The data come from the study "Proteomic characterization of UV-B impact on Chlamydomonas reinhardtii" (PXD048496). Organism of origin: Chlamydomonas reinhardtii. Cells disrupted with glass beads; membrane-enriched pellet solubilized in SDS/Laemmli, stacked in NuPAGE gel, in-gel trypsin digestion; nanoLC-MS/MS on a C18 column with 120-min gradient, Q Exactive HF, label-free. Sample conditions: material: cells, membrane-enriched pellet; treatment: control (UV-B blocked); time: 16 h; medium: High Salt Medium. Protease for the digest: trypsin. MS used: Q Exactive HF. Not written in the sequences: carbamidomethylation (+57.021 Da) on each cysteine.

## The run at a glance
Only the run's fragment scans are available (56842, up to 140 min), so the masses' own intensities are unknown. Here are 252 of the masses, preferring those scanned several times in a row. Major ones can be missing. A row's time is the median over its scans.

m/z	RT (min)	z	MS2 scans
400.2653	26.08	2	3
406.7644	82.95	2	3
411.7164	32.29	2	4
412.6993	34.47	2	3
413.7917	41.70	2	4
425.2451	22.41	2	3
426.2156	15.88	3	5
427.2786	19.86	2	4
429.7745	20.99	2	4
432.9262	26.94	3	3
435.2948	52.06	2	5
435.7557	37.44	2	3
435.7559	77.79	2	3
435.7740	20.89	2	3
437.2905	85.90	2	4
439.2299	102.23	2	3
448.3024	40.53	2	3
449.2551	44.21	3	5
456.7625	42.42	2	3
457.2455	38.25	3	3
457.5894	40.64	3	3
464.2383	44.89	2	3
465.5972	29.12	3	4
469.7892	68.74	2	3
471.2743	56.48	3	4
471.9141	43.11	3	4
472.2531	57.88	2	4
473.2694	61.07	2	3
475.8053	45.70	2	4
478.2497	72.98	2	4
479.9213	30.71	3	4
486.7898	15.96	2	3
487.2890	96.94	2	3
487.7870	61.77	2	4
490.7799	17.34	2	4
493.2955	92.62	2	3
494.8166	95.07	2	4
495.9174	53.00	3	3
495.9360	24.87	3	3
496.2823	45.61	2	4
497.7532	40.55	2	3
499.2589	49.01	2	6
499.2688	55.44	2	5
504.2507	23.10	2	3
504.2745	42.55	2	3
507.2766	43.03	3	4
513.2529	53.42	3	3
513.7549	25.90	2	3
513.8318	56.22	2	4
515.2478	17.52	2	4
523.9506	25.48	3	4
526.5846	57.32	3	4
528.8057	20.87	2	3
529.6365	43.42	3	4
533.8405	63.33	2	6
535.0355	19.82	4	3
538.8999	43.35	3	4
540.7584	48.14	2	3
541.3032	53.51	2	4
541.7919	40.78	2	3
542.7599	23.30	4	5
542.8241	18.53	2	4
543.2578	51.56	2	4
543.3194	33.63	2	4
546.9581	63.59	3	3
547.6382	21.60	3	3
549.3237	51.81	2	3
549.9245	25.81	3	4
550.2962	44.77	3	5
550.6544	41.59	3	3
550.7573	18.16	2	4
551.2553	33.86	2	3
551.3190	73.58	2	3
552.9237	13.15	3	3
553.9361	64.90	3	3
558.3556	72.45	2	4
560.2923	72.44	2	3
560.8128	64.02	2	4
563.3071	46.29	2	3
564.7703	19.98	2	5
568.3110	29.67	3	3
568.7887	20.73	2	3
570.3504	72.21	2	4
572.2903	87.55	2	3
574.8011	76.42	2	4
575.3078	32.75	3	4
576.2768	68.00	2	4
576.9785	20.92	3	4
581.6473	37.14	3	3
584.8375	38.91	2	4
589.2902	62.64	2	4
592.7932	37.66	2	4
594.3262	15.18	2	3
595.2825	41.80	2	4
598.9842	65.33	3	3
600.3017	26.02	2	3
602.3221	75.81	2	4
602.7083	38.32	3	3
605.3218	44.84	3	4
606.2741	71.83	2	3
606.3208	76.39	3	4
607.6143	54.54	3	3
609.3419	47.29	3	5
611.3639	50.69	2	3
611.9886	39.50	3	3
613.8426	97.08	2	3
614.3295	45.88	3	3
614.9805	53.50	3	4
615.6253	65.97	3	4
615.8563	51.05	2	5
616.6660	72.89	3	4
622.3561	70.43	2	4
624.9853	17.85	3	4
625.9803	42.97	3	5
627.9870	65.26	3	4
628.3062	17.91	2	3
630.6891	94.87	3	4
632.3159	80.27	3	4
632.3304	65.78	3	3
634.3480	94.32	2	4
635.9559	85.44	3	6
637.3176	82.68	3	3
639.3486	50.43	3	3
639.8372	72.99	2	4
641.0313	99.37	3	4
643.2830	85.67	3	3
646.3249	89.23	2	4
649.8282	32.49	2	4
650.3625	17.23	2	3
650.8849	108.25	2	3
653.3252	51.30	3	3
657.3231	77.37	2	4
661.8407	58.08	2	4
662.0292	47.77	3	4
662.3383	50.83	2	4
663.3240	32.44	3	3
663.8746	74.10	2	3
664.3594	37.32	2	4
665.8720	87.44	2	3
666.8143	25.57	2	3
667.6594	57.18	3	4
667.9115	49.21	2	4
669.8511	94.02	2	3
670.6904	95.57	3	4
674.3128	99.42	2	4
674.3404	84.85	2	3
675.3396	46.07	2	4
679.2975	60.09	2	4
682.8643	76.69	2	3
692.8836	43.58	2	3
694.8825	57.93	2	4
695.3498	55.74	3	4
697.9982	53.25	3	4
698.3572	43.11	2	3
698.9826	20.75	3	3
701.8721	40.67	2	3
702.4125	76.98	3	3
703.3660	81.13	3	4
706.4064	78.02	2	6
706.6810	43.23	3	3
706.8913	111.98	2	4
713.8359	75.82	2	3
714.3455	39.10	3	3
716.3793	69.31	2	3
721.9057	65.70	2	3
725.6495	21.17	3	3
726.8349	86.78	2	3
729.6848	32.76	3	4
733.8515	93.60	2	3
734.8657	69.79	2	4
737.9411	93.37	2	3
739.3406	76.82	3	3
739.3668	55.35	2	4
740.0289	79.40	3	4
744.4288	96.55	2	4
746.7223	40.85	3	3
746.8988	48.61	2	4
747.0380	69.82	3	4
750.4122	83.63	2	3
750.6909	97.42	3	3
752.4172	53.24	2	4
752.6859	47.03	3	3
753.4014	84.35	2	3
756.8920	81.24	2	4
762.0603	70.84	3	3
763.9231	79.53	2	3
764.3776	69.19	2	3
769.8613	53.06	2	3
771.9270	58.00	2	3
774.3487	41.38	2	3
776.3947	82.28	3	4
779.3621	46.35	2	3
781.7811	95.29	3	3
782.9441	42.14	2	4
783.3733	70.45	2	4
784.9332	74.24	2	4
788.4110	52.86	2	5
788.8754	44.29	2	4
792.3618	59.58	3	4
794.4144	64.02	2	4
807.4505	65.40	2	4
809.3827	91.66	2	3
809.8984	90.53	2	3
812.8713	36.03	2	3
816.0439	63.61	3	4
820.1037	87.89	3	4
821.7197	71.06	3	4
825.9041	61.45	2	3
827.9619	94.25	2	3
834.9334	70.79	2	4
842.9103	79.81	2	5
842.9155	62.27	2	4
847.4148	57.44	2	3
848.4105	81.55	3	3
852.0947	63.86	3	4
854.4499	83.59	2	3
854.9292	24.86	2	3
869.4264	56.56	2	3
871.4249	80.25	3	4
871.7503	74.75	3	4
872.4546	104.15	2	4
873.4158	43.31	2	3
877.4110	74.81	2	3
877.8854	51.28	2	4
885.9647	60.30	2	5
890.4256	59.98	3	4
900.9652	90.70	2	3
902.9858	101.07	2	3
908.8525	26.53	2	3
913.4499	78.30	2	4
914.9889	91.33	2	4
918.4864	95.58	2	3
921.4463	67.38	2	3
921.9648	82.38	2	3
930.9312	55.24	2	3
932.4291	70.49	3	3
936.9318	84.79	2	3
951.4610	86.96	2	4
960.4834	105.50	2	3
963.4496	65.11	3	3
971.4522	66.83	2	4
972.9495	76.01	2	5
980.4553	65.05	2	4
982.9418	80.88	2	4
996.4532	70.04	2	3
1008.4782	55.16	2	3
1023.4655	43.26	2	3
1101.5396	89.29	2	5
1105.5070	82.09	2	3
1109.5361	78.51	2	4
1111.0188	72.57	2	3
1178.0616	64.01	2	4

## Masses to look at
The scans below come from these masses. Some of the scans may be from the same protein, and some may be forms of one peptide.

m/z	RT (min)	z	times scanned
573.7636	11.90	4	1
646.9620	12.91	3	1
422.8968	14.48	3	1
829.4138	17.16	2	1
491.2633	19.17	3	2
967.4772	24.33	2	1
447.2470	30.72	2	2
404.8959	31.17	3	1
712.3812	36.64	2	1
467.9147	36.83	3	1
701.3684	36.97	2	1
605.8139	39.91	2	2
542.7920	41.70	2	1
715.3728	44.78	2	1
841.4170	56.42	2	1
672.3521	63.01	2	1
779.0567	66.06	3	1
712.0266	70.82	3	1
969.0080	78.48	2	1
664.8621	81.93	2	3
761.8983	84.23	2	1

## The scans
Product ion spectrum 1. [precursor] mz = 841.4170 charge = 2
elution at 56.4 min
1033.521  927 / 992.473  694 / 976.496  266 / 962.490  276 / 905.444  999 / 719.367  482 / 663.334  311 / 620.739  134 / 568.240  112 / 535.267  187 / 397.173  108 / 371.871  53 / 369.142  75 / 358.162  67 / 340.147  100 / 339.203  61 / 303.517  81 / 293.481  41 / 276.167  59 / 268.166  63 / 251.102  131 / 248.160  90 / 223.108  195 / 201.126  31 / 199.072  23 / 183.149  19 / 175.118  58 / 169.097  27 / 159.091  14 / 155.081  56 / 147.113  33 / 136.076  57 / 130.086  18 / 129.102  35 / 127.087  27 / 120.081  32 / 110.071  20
Assignments: 129.102 = y1-H2O, 130.086 = y1-NH3, 136.076 = immonium Y, 147.113 = y1, 223.108 = a2, 248.160 = y2, 251.102 = b2, 535.267 = y5, 663.334 = y6, 905.444 = y8, 976.496 = y9, 1033.521 = y10
Best match: SYLDGLGAELQATDTK
Est. probability: 0.99
From: Uncharacterized protein (CHLRE_07g339050v5, A8ITH3)

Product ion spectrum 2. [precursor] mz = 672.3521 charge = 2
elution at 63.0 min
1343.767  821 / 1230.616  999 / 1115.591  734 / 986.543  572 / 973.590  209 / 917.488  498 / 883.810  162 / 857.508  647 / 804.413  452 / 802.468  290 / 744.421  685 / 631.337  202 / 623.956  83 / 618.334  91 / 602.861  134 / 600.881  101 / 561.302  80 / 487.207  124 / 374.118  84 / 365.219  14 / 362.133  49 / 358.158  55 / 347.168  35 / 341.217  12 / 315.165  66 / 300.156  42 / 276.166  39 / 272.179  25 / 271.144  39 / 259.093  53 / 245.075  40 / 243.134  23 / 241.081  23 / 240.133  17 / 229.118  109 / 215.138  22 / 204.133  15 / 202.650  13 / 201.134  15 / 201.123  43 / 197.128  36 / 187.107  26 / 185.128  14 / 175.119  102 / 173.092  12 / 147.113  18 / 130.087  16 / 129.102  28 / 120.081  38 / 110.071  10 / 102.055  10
Assignments: 102.055 = immonium E, 175.119 = y1, 201.123 = a2, 215.138 = internal EI-CO, 229.118 = b2, 241.081 = internal EE-H2O, 243.134 = internal EI, 245.075 = internal DE, 259.093 = internal EE, 358.158 = b3, 374.118 = internal DEE, 487.207 = b4, 631.337 = y5, 744.421 = y6, 857.508 = y7, 986.543 = y8, 1115.591 = y9, 1230.616 = y10
Best match: IDEEILEEVVR
Est. probability: 0.90
From: non-specific serine/threonine protein kinase (CHLRE_04g211600v5, A0A2K3DU06)

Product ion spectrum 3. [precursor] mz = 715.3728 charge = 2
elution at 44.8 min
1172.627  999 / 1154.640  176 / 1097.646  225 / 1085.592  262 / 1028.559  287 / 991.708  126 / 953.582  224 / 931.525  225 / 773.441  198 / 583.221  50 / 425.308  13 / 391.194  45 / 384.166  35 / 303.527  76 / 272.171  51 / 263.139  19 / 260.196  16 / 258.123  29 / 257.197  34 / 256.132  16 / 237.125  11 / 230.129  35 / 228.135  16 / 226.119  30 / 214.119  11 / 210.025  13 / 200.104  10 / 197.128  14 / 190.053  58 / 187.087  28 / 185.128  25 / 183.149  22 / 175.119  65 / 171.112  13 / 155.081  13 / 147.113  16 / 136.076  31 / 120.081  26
Assignments: 155.081 = internal GP, 171.112 = internal GL, 175.119 = y1, 230.129 = a2, 258.123 = b2, 384.166 = b4-H2O, 391.194 = y3, 773.441 = y7, 931.525 = y9, 1028.559 = y10, 1085.592 = y11, 1172.627 = y12
Best match: AWSGPGTGLLVSER
Est. probability: 0.99
From: Protein BCCIP homolog (CHLRE_03g200991v5, A0A2K3DZK3)

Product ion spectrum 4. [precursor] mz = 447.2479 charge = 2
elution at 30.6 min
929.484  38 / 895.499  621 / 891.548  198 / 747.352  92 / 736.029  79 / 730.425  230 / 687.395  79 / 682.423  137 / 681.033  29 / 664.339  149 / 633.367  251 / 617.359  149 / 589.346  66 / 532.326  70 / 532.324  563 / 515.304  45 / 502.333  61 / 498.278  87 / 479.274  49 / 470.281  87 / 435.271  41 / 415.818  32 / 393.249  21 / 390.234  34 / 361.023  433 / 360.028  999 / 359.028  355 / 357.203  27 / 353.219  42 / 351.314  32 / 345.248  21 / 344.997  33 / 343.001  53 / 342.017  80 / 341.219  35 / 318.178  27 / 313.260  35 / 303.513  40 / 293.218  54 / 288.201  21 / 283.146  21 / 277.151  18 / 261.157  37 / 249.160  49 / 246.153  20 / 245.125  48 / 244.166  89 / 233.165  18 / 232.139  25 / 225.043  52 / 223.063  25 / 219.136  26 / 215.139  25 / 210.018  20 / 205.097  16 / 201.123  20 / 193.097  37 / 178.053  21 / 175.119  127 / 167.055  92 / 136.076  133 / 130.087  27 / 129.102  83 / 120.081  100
Assignments: 120.081 = immonium F, 136.076 = immonium Y, 175.119 = y1, 288.201 = y2, 357.203 = y6-NH3++, 435.271 = y3, 532.324 = y4, 633.367 = y5, 730.425 = y6
Best match: YPTPFIR
Est. probability: 0.99
From: proline--tRNA ligase (CHLRE_10g429100v5, A0A2K3D9Q8)

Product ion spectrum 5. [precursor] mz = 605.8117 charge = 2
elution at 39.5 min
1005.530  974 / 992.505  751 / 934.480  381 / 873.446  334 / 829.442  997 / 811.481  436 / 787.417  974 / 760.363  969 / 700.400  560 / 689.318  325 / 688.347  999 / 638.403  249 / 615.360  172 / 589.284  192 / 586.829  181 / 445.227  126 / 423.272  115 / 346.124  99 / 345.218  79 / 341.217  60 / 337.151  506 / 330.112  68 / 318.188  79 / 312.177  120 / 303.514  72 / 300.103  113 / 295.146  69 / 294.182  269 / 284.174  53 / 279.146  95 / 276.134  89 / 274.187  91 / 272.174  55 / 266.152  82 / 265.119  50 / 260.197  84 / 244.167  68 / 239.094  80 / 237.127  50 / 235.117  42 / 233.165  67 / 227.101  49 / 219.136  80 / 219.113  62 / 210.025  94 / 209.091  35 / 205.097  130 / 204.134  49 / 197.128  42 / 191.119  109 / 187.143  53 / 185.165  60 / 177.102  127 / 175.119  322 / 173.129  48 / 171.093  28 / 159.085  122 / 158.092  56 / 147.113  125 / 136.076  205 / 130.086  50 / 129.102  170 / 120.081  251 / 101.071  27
Assignments: 120.081 = immonium F, 136.076 = immonium Y, 158.092 = y1-NH3, 175.119 = y1, 191.119 = a2, 219.113 = b2, 274.187 = y2, 700.400 = y6, 829.442 = y7, 992.505 = y8
Best match: AFYESLPEVR
Est. probability: 0.80
Runners-up: GFAFVNYVHR via the M+1 peak [0.15]
From: MIF4G domain-containing protein (CHLRE_17g729250v5, A0A2K3CQV6), if the peptide is right

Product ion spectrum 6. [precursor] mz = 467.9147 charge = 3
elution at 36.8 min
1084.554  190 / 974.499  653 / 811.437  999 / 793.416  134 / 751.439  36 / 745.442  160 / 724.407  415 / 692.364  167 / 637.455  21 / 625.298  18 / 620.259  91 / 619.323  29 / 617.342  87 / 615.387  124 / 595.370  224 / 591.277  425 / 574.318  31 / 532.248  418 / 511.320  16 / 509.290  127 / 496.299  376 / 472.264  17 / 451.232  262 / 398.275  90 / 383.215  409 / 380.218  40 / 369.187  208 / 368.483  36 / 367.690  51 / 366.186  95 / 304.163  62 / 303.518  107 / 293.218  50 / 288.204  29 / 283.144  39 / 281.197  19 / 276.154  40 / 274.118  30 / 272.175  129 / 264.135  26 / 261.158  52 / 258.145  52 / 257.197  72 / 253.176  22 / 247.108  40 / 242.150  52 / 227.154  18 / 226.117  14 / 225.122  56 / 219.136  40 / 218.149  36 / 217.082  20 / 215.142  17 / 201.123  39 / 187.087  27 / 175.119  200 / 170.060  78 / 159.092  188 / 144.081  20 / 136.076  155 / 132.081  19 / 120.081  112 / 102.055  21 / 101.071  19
Assignments: 101.071 = immonium Q, 102.055 = immonium E, 136.076 = immonium Y, 159.092 = immonium W, 175.119 = y1, 217.082 = internal SE, 242.150 = internal LQ, 272.175 = a2, 366.186 = y3-NH3, 383.215 = y3, 496.299 = y4, 595.370 = y5, 724.407 = y6, 793.416 = y7-H2O, 811.437 = y7, 974.499 = y8, 1084.554 = y9-H2O
Best match: WLQYSEVIHAR
Est. probability: 0.99
From: Chlorophyll a-b binding protein, chloroplastic (LHCA3, A0ABF7PHF8)

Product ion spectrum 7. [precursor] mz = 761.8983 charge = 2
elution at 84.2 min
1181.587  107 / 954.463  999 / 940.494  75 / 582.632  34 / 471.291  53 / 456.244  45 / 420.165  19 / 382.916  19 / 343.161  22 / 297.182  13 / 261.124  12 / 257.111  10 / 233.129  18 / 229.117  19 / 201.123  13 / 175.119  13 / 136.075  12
Assignments: 136.075 = immonium Y, 175.119 = y1, 201.123 = a2, 229.117 = b2, 456.244 = b5, 954.463 = y8, 1181.587 = y11
Best match: DLLGGIPGFYESVR
Est. probability: 0.90
From: Eukaryotic translation initiation factor 3 subunit K (CHLRE_12g515650v5, A8JHW7)

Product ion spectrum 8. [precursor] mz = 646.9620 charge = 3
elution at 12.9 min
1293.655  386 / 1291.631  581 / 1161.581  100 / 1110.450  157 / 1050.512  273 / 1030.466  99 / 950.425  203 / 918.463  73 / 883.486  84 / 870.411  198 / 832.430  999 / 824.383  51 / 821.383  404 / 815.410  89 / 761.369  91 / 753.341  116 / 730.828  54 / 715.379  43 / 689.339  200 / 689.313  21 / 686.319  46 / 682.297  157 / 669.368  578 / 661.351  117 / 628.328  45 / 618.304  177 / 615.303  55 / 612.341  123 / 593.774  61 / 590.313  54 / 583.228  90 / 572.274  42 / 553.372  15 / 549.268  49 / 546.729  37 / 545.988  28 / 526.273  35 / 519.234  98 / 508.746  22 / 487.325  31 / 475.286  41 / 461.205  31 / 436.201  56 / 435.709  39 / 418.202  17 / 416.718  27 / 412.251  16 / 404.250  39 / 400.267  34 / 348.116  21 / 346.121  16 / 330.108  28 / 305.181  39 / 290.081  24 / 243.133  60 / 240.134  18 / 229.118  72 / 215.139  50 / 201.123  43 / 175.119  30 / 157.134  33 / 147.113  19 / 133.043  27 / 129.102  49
Assignments: 133.043 = immonium C(cam), 175.119 = y1, 201.123 = a2, 229.118 = b2, 436.201 = y3, 461.205 = y8-NH3++, 519.234 = y4-CH4SO, 583.228 = y4, 593.774 = b11++, 618.304 = y5-CH4SO, 682.297 = y5, 689.339 = y6-CH4SO, 753.341 = y6, 824.383 = y7
Best match: VELGPKDM(ox)DNAAVM(ox)TCR
Est. probability: 0.90
From: proline--tRNA ligase (CHLRE_10g429100v5, A0A2K3D9Q8)

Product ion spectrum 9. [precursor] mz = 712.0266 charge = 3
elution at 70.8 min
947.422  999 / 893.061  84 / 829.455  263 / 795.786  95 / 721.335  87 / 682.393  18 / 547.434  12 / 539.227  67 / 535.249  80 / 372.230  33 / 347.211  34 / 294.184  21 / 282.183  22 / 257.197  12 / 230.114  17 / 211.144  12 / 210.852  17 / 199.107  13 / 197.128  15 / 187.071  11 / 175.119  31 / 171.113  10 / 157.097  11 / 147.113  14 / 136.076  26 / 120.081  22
Assignments: -
Best match: no peptide assigned

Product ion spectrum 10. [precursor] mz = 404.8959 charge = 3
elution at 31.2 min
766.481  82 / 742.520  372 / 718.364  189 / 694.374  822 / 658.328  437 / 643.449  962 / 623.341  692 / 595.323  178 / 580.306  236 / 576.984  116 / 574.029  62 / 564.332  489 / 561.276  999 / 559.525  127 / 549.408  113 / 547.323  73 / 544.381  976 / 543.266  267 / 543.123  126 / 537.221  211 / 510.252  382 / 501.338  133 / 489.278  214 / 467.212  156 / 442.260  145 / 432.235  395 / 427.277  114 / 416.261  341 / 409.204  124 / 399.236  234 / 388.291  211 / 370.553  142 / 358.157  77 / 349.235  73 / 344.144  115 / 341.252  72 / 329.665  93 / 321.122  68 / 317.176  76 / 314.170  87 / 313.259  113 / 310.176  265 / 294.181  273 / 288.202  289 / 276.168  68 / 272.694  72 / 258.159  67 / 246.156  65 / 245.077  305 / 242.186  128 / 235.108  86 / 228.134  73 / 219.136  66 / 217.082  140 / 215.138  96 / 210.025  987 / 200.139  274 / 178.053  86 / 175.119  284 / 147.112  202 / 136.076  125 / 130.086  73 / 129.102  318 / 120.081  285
Assignments: 175.119 = y1, 242.186 = b2, 246.156 = y2, 329.665 = y5++, 432.235 = y3, 442.260 = b4, 543.266 = y4-H2O, 561.276 = y4, 658.328 = y5
Best match: KIAELPEWAR
Est. probability: 0.99
From: Uncharacterized protein (CHLRE_17g744147v5, A0A2K3CS00)
Likely also present: LAITDFK, 2+, precursor 404.23. Ions: 147.112 = y1, 294.181 = y2, 409.204 = y3, 510.252 = y4, 623.341 = y5, 694.374 = y6

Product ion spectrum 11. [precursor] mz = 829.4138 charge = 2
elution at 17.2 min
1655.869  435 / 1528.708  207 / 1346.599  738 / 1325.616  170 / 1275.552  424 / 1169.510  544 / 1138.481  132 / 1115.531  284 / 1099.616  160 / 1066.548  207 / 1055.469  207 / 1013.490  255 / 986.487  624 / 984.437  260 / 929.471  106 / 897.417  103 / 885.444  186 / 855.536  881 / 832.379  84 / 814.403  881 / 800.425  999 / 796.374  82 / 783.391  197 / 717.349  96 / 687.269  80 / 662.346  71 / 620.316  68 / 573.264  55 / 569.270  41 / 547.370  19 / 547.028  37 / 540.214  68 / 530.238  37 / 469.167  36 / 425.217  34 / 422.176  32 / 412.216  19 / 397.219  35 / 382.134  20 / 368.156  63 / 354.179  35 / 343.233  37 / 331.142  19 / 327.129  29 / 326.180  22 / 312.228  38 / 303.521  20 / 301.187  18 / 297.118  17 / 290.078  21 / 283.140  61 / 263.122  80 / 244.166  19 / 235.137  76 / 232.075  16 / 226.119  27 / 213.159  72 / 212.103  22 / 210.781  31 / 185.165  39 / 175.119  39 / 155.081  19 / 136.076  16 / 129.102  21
Assignments: 175.119 = y1, 185.165 = a2, 213.159 = b2, 312.228 = b3, 331.142 = internal VAC, 783.391 = y7-NH3, 800.425 = y7, 929.471 = y8, 986.487 = y9, 1115.531 = y10, 1275.552 = y11, 1346.599 = y12
Best match: LVVACEGEPATQEVR
Est. probability: 0.99
From: Choice-of-anchor I domain-containing protein (CHLRE_08g359300v5, A8JGF3)
Likely also present: LYQGGAGAGGMPGGAPGAGAAPSGGSGAGPK, 3+, precursor 828.40. Ions: 244.166 = y2, 301.187 = y3, 717.349 = y9, 814.403 = y10, 885.444 = y11

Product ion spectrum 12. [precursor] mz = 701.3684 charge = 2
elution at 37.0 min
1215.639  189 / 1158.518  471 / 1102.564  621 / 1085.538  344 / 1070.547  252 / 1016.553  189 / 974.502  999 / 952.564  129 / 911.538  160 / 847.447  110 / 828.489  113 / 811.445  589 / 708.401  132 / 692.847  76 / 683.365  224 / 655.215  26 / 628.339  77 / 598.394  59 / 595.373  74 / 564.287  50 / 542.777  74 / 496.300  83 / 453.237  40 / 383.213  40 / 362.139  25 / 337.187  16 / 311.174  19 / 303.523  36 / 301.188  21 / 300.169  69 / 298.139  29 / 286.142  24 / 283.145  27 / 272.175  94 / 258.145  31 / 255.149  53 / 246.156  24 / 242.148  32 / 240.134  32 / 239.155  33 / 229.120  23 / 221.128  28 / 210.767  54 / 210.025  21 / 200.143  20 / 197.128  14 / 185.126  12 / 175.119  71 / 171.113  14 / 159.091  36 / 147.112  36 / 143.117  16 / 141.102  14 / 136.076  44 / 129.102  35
The same neutral mass as scan 6, at another charge and at about the same time. Shared peaks include that scan's y1, y3, y4, y5, y7 and y8.
Assignments: 136.076 = immonium Y, 159.091 = immonium W, 175.119 = y1, 229.120 = internal EV, 242.148 = internal LQ, 246.156 = y2, 272.175 = a2, 300.169 = b2, 383.213 = y3, 496.300 = y4, 542.777 = y9-H2O++, 595.373 = y5, 692.847 = precursor-NH3++, 811.445 = y7, 974.502 = y8, 1085.538 = y9-NH3, 1102.564 = y9, 1215.639 = y10
Best match: WLQYSEVIHAR
Est. probability: 0.99
From: Chlorophyll a-b binding protein, chloroplastic (LHCA3, A0ABF7PHF8)

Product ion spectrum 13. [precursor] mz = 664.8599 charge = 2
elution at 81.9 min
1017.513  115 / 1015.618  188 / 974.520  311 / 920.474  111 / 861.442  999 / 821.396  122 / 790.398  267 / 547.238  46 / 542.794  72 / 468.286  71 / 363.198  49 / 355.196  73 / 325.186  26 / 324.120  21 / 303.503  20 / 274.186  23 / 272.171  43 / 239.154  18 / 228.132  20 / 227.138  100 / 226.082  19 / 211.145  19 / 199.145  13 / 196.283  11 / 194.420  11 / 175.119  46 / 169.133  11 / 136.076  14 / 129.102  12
Assignments: 175.119 = y1, 199.145 = a2, 227.138 = b2, 228.132 = internal VQ, 355.196 = b3, 363.198 = y3, 468.286 = b4, 542.794 = y10-H2O++, 790.398 = y7, 861.442 = y8, 974.520 = y9
Best match: (fo)-VVQLANALETSR
Est. probability: 0.85
Runners-up: another sequence or form [0.15]
From: Eukaryotic translation initiation factor 3 subunit K (CHLRE_12g515650v5, A8JHW7)

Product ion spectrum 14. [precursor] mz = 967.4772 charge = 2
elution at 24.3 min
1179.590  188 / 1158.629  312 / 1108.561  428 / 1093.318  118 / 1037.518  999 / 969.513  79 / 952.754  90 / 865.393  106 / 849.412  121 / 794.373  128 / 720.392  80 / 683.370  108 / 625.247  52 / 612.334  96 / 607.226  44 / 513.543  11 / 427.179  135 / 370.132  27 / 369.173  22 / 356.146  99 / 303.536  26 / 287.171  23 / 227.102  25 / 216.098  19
Assignments: 216.098 = b2, 227.102 = internal PE, 356.146 = internal PEE, 369.173 = internal APAE, 427.179 = internal PEEA, 612.334 = y6, 625.247 = b6-NH3, 683.370 = y7, 1037.518 = y11, 1108.561 = y12, 1179.590 = y13
Best match: TNPEEAIAAPAADAPAEAPK
Est. probability: 0.90
From: proline--tRNA ligase (CHLRE_10g429100v5, A0A2K3D9Q8)

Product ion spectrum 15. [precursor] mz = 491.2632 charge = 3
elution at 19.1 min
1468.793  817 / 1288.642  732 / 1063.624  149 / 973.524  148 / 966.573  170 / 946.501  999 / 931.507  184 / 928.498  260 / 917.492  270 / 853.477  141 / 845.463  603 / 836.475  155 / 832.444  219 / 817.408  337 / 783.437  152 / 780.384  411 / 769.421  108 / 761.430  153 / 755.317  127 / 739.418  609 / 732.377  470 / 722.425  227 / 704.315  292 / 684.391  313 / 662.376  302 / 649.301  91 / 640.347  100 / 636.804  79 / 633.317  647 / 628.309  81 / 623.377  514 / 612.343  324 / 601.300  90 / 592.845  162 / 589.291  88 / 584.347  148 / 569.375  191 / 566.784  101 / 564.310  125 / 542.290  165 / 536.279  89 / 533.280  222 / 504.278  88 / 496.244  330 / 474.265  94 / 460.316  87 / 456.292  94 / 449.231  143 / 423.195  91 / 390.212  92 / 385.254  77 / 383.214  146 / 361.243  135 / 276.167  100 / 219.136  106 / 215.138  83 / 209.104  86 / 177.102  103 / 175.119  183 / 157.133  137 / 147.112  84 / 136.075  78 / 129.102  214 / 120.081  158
Assignments: 120.081 = immonium F, 136.075 = immonium Y, 175.119 = y1, 177.102 = a2, 496.244 = y4, 533.280 = y9-H2O++, 542.290 = y9++, 633.317 = y5, 732.377 = y6, 845.463 = y7, 928.498 = y8-H2O, 946.501 = y8
Best match: GFIAHTLVHTYGR
Est. probability: 0.99
From: Eukaryotic translation initiation factor 3 subunit K (CHLRE_12g515650v5, A8JHW7)

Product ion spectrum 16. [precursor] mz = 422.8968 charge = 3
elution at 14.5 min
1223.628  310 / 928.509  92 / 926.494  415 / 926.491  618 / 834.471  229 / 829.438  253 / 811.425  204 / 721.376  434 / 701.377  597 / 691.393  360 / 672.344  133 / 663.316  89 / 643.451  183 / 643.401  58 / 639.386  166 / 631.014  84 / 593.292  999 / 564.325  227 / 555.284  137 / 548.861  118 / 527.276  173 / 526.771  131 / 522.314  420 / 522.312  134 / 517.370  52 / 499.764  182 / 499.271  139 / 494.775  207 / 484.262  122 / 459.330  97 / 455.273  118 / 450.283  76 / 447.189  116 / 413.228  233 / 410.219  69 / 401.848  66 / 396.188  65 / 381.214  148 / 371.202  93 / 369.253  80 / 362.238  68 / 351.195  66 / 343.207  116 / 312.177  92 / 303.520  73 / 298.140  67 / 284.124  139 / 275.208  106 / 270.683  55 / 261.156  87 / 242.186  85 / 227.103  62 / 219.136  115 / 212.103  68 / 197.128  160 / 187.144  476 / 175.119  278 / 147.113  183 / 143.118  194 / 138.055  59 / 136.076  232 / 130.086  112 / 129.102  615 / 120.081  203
Assignments: 129.102 = y1-H2O, 130.086 = y1-NH3, 136.076 = immonium Y, 147.113 = y1, 187.144 = a2, 197.128 = b2-H2O, 284.124 = internal PDA, 381.214 = y3, 447.189 = internal PDAY, 494.775 = y9-CH4SO++, 526.771 = y9++, 527.276 = y9++ M+1, 593.292 = y5, 721.376 = y6, 834.471 = y7
Best match: TLAM(ox)IKPDAYK
Est. probability: 0.99
From: Nucleoside diphosphate kinase (CHLRE_12g558700v5, A8JGW5)

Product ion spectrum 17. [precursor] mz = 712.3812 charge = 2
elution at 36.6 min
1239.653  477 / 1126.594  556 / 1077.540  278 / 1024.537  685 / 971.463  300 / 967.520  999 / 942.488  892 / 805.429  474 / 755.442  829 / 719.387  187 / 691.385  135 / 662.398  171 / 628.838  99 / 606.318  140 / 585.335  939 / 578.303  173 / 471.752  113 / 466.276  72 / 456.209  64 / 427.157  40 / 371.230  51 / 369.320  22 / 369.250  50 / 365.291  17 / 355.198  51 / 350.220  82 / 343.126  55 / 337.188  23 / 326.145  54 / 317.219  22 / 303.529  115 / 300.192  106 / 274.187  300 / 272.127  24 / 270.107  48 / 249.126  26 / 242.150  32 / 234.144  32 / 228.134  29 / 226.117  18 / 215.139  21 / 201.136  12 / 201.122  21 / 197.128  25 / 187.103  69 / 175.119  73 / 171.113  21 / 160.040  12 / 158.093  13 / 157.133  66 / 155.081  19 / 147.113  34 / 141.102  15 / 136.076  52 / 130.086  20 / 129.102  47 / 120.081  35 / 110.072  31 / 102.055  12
Assignments: 155.081 = internal GP, 157.133 = a2, 158.093 = y1-NH3, 171.113 = internal LG, 175.119 = y1, 197.128 = internal PV, 228.134 = internal LGG, 242.150 = b3, 270.107 = internal GPD, 274.187 = y2, 585.335 = y5, 755.442 = y7, 967.520 = y9, 1024.537 = y10
Best match: ALGGTGPDGLPVDVR
Est. probability: 0.99
From: Hflx-type G domain-containing protein (CHLRE_16g665650v5, A0A2K3CTV7)

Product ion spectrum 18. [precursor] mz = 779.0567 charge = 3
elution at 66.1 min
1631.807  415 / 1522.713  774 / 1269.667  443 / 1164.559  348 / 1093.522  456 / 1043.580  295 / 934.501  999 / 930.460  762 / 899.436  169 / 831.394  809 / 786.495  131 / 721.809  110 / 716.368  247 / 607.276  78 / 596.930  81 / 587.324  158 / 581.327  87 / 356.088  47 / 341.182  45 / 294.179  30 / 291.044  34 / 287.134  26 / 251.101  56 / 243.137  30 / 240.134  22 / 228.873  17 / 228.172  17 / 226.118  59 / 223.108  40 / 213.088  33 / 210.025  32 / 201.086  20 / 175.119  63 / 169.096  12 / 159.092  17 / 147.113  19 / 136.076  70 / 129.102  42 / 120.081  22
Assignments: 136.076 = immonium Y, 175.119 = y1, 201.086 = internal EA, 213.088 = internal PD, 223.108 = a2, 226.118 = internal PQ, 251.101 = b2, 287.134 = b5-H2O++, 341.182 = internal PDK, 587.324 = y5, 716.368 = y6, 831.394 = y7, 930.460 = y8, 1093.522 = y9, 1164.559 = y10, 1631.807 = y14
Best match: YSPDKLPQLEAYVDEQVANR
Est. probability: 0.90
From: Eukaryotic translation initiation factor 3 subunit K (CHLRE_12g515650v5, A8JHW7)

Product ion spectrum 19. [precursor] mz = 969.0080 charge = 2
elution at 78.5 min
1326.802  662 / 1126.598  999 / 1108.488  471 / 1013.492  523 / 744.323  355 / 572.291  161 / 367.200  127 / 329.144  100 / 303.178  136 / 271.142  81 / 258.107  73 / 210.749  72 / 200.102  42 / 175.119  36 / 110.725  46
Assignments: 175.119 = y1, 200.102 = b2, 258.107 = internal EQ, 271.142 = b3, 303.178 = y2, 329.144 = internal AEQ, 367.200 = b4-NH3, 744.323 = y7, 1013.492 = y10, 1126.598 = y11
Best match: AQALAEQVLGVLGGPDDQR
Est. probability: 0.90
From: Uncharacterized protein (CHLRE_17g744147v5, A0A2K3CS00)

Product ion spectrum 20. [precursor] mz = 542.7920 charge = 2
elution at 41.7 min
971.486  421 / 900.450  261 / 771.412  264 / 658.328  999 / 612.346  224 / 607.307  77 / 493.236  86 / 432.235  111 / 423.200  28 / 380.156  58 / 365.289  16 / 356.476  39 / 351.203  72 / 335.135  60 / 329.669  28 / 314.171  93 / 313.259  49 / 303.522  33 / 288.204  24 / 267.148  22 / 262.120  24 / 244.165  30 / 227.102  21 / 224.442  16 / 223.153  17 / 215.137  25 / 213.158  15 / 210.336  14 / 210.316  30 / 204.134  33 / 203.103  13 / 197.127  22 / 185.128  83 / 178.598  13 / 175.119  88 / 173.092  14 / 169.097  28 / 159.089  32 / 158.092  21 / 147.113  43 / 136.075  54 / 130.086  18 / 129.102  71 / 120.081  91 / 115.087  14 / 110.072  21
Compared with scan 10, the neutral mass is about 128.10 Da lighter. Shared peaks include scan 10's y1, y3, y5 and y5++. Shifted by that mass: scan 10's b4 to 314.171 (b3 here).
Assignments: 158.092 = y1-NH3, 159.089 = immonium W, 175.119 = y1, 185.128 = b2, 227.102 = internal PE, 314.171 = b3, 329.669 = y5++, 432.235 = y3, 658.328 = y5, 771.412 = y6, 900.450 = y7, 971.486 = y8
Best match: IAELPEWAR
Est. probability: 0.99
From: Uncharacterized protein (CHLRE_17g744147v5, A0A2K3CS00)

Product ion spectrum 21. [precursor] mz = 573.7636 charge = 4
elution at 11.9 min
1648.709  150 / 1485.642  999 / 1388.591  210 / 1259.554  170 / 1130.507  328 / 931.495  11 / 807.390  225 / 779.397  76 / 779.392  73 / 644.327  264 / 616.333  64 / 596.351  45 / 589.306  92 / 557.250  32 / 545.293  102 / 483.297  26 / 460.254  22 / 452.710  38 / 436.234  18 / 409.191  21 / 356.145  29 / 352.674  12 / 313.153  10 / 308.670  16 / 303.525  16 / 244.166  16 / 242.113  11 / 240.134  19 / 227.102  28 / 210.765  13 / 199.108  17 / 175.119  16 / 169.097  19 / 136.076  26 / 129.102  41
Assignments: 136.076 = immonium Y, 169.097 = internal PA, 175.119 = y1, 199.108 = internal PE-CO, 227.102 = internal PE, 352.674 = y5++, 356.145 = internal PEE, 436.234 = b4, 452.710 = y7++, 589.306 = y4, 616.333 = a6, 644.327 = b6, 779.392 = a7, 807.390 = b7, 1130.507 = y9, 1259.554 = y10, 1388.591 = y11, 1485.642 = y12, 1648.709 = y13
Best match: (pyro)-QRPAHAYPEEPEAEDERER
Est. probability: 0.99
From: Hflx-type G domain-containing protein (CHLRE_16g665650v5, A0A2K3CTV7)

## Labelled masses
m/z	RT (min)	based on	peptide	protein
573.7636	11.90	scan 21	(pyro)-QRPAHAYPEEPEAEDERER	Hflx-type G domain-containing protein (A0A2K3CTV7)
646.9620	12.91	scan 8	VELGPKDM(ox)DNAAVM(ox)TCR	proline--tRNA ligase (A0A2K3D9Q8)
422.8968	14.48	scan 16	TLAM(ox)IKPDAYK	Nucleoside diphosphate kinase (A8JGW5)
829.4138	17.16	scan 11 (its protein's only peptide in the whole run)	LVVACEGEPATQEVR	Choice-of-anchor I domain-containing protein (A8JGF3) (rests on one peptide)
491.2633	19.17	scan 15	GFIAHTLVHTYGR	Eukaryotic translation initiation factor 3 subunit K (A8JHW7)
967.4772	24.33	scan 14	TNPEEAIAAPAADAPAEAPK	proline--tRNA ligase (A0A2K3D9Q8)
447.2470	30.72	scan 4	YPTPFIR	proline--tRNA ligase (A0A2K3D9Q8)
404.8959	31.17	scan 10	KIAELPEWAR	Uncharacterized protein (A0A2K3CS00)
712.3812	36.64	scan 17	ALGGTGPDGLPVDVR	Hflx-type G domain-containing protein (A0A2K3CTV7)
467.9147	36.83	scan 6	WLQYSEVIHAR	LHCA3
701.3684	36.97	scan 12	WLQYSEVIHAR	LHCA3
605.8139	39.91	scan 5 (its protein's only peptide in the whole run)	AFYESLPEVR (uncertain)	MIF4G domain-containing protein (A0A2K3CQV6), if the peptide is right (rests on one peptide)
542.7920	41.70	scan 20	IAELPEWAR	Uncharacterized protein (A0A2K3CS00)
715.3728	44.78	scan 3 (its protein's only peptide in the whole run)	AWSGPGTGLLVSER	Protein BCCIP homolog (A0A2K3DZK3) (rests on one peptide)
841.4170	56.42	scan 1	SYLDGLGAELQATDTK	Uncharacterized protein (A8ITH3)
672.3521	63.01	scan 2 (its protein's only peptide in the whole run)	IDEEILEEVVR	non-specific serine/threonine protein kinase (A0A2K3DU06) (rests on one peptide)
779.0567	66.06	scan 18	YSPDKLPQLEAYVDEQVANR	Eukaryotic translation initiation factor 3 subunit K (A8JHW7)
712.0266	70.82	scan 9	no label	-
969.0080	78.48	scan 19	AQALAEQVLGVLGGPDDQR	Uncharacterized protein (A0A2K3CS00)
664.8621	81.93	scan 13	(fo)-VVQLANALETSR	Eukaryotic translation initiation factor 3 subunit K (A8JHW7)
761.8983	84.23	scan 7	DLLGGIPGFYESVR	Eukaryotic translation initiation factor 3 subunit K (A8JHW7)

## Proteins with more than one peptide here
- Scans 4, 8 and 14: 3 peptides of proline--tRNA ligase (CHLRE_10g429100v5, A0A2K3D9Q8). These scans cover residues 2-21, 202-208 and 409-425 of its 546 residues.
- Scans 7, 13, 15 and 18: 4 peptides of Eukaryotic translation initiation factor 3 subunit K (CHLRE_12g515650v5, A8JHW7). These scans cover residues 11-30, 93-104 and 117-143 of its 219 residues.
- Scans 10, 19 and 20: 3 peptides of Uncharacterized protein (CHLRE_17g744147v5, A0A2K3CS00). These scans cover residues 296-314 and 478-487 of its 2168 residues.
- Scans 17 and 21: 2 peptides of Hflx-type G domain-containing protein (CHLRE_16g665650v5, A0A2K3CTV7). These scans cover residues 70-88 and 179-193 of its 534 residues.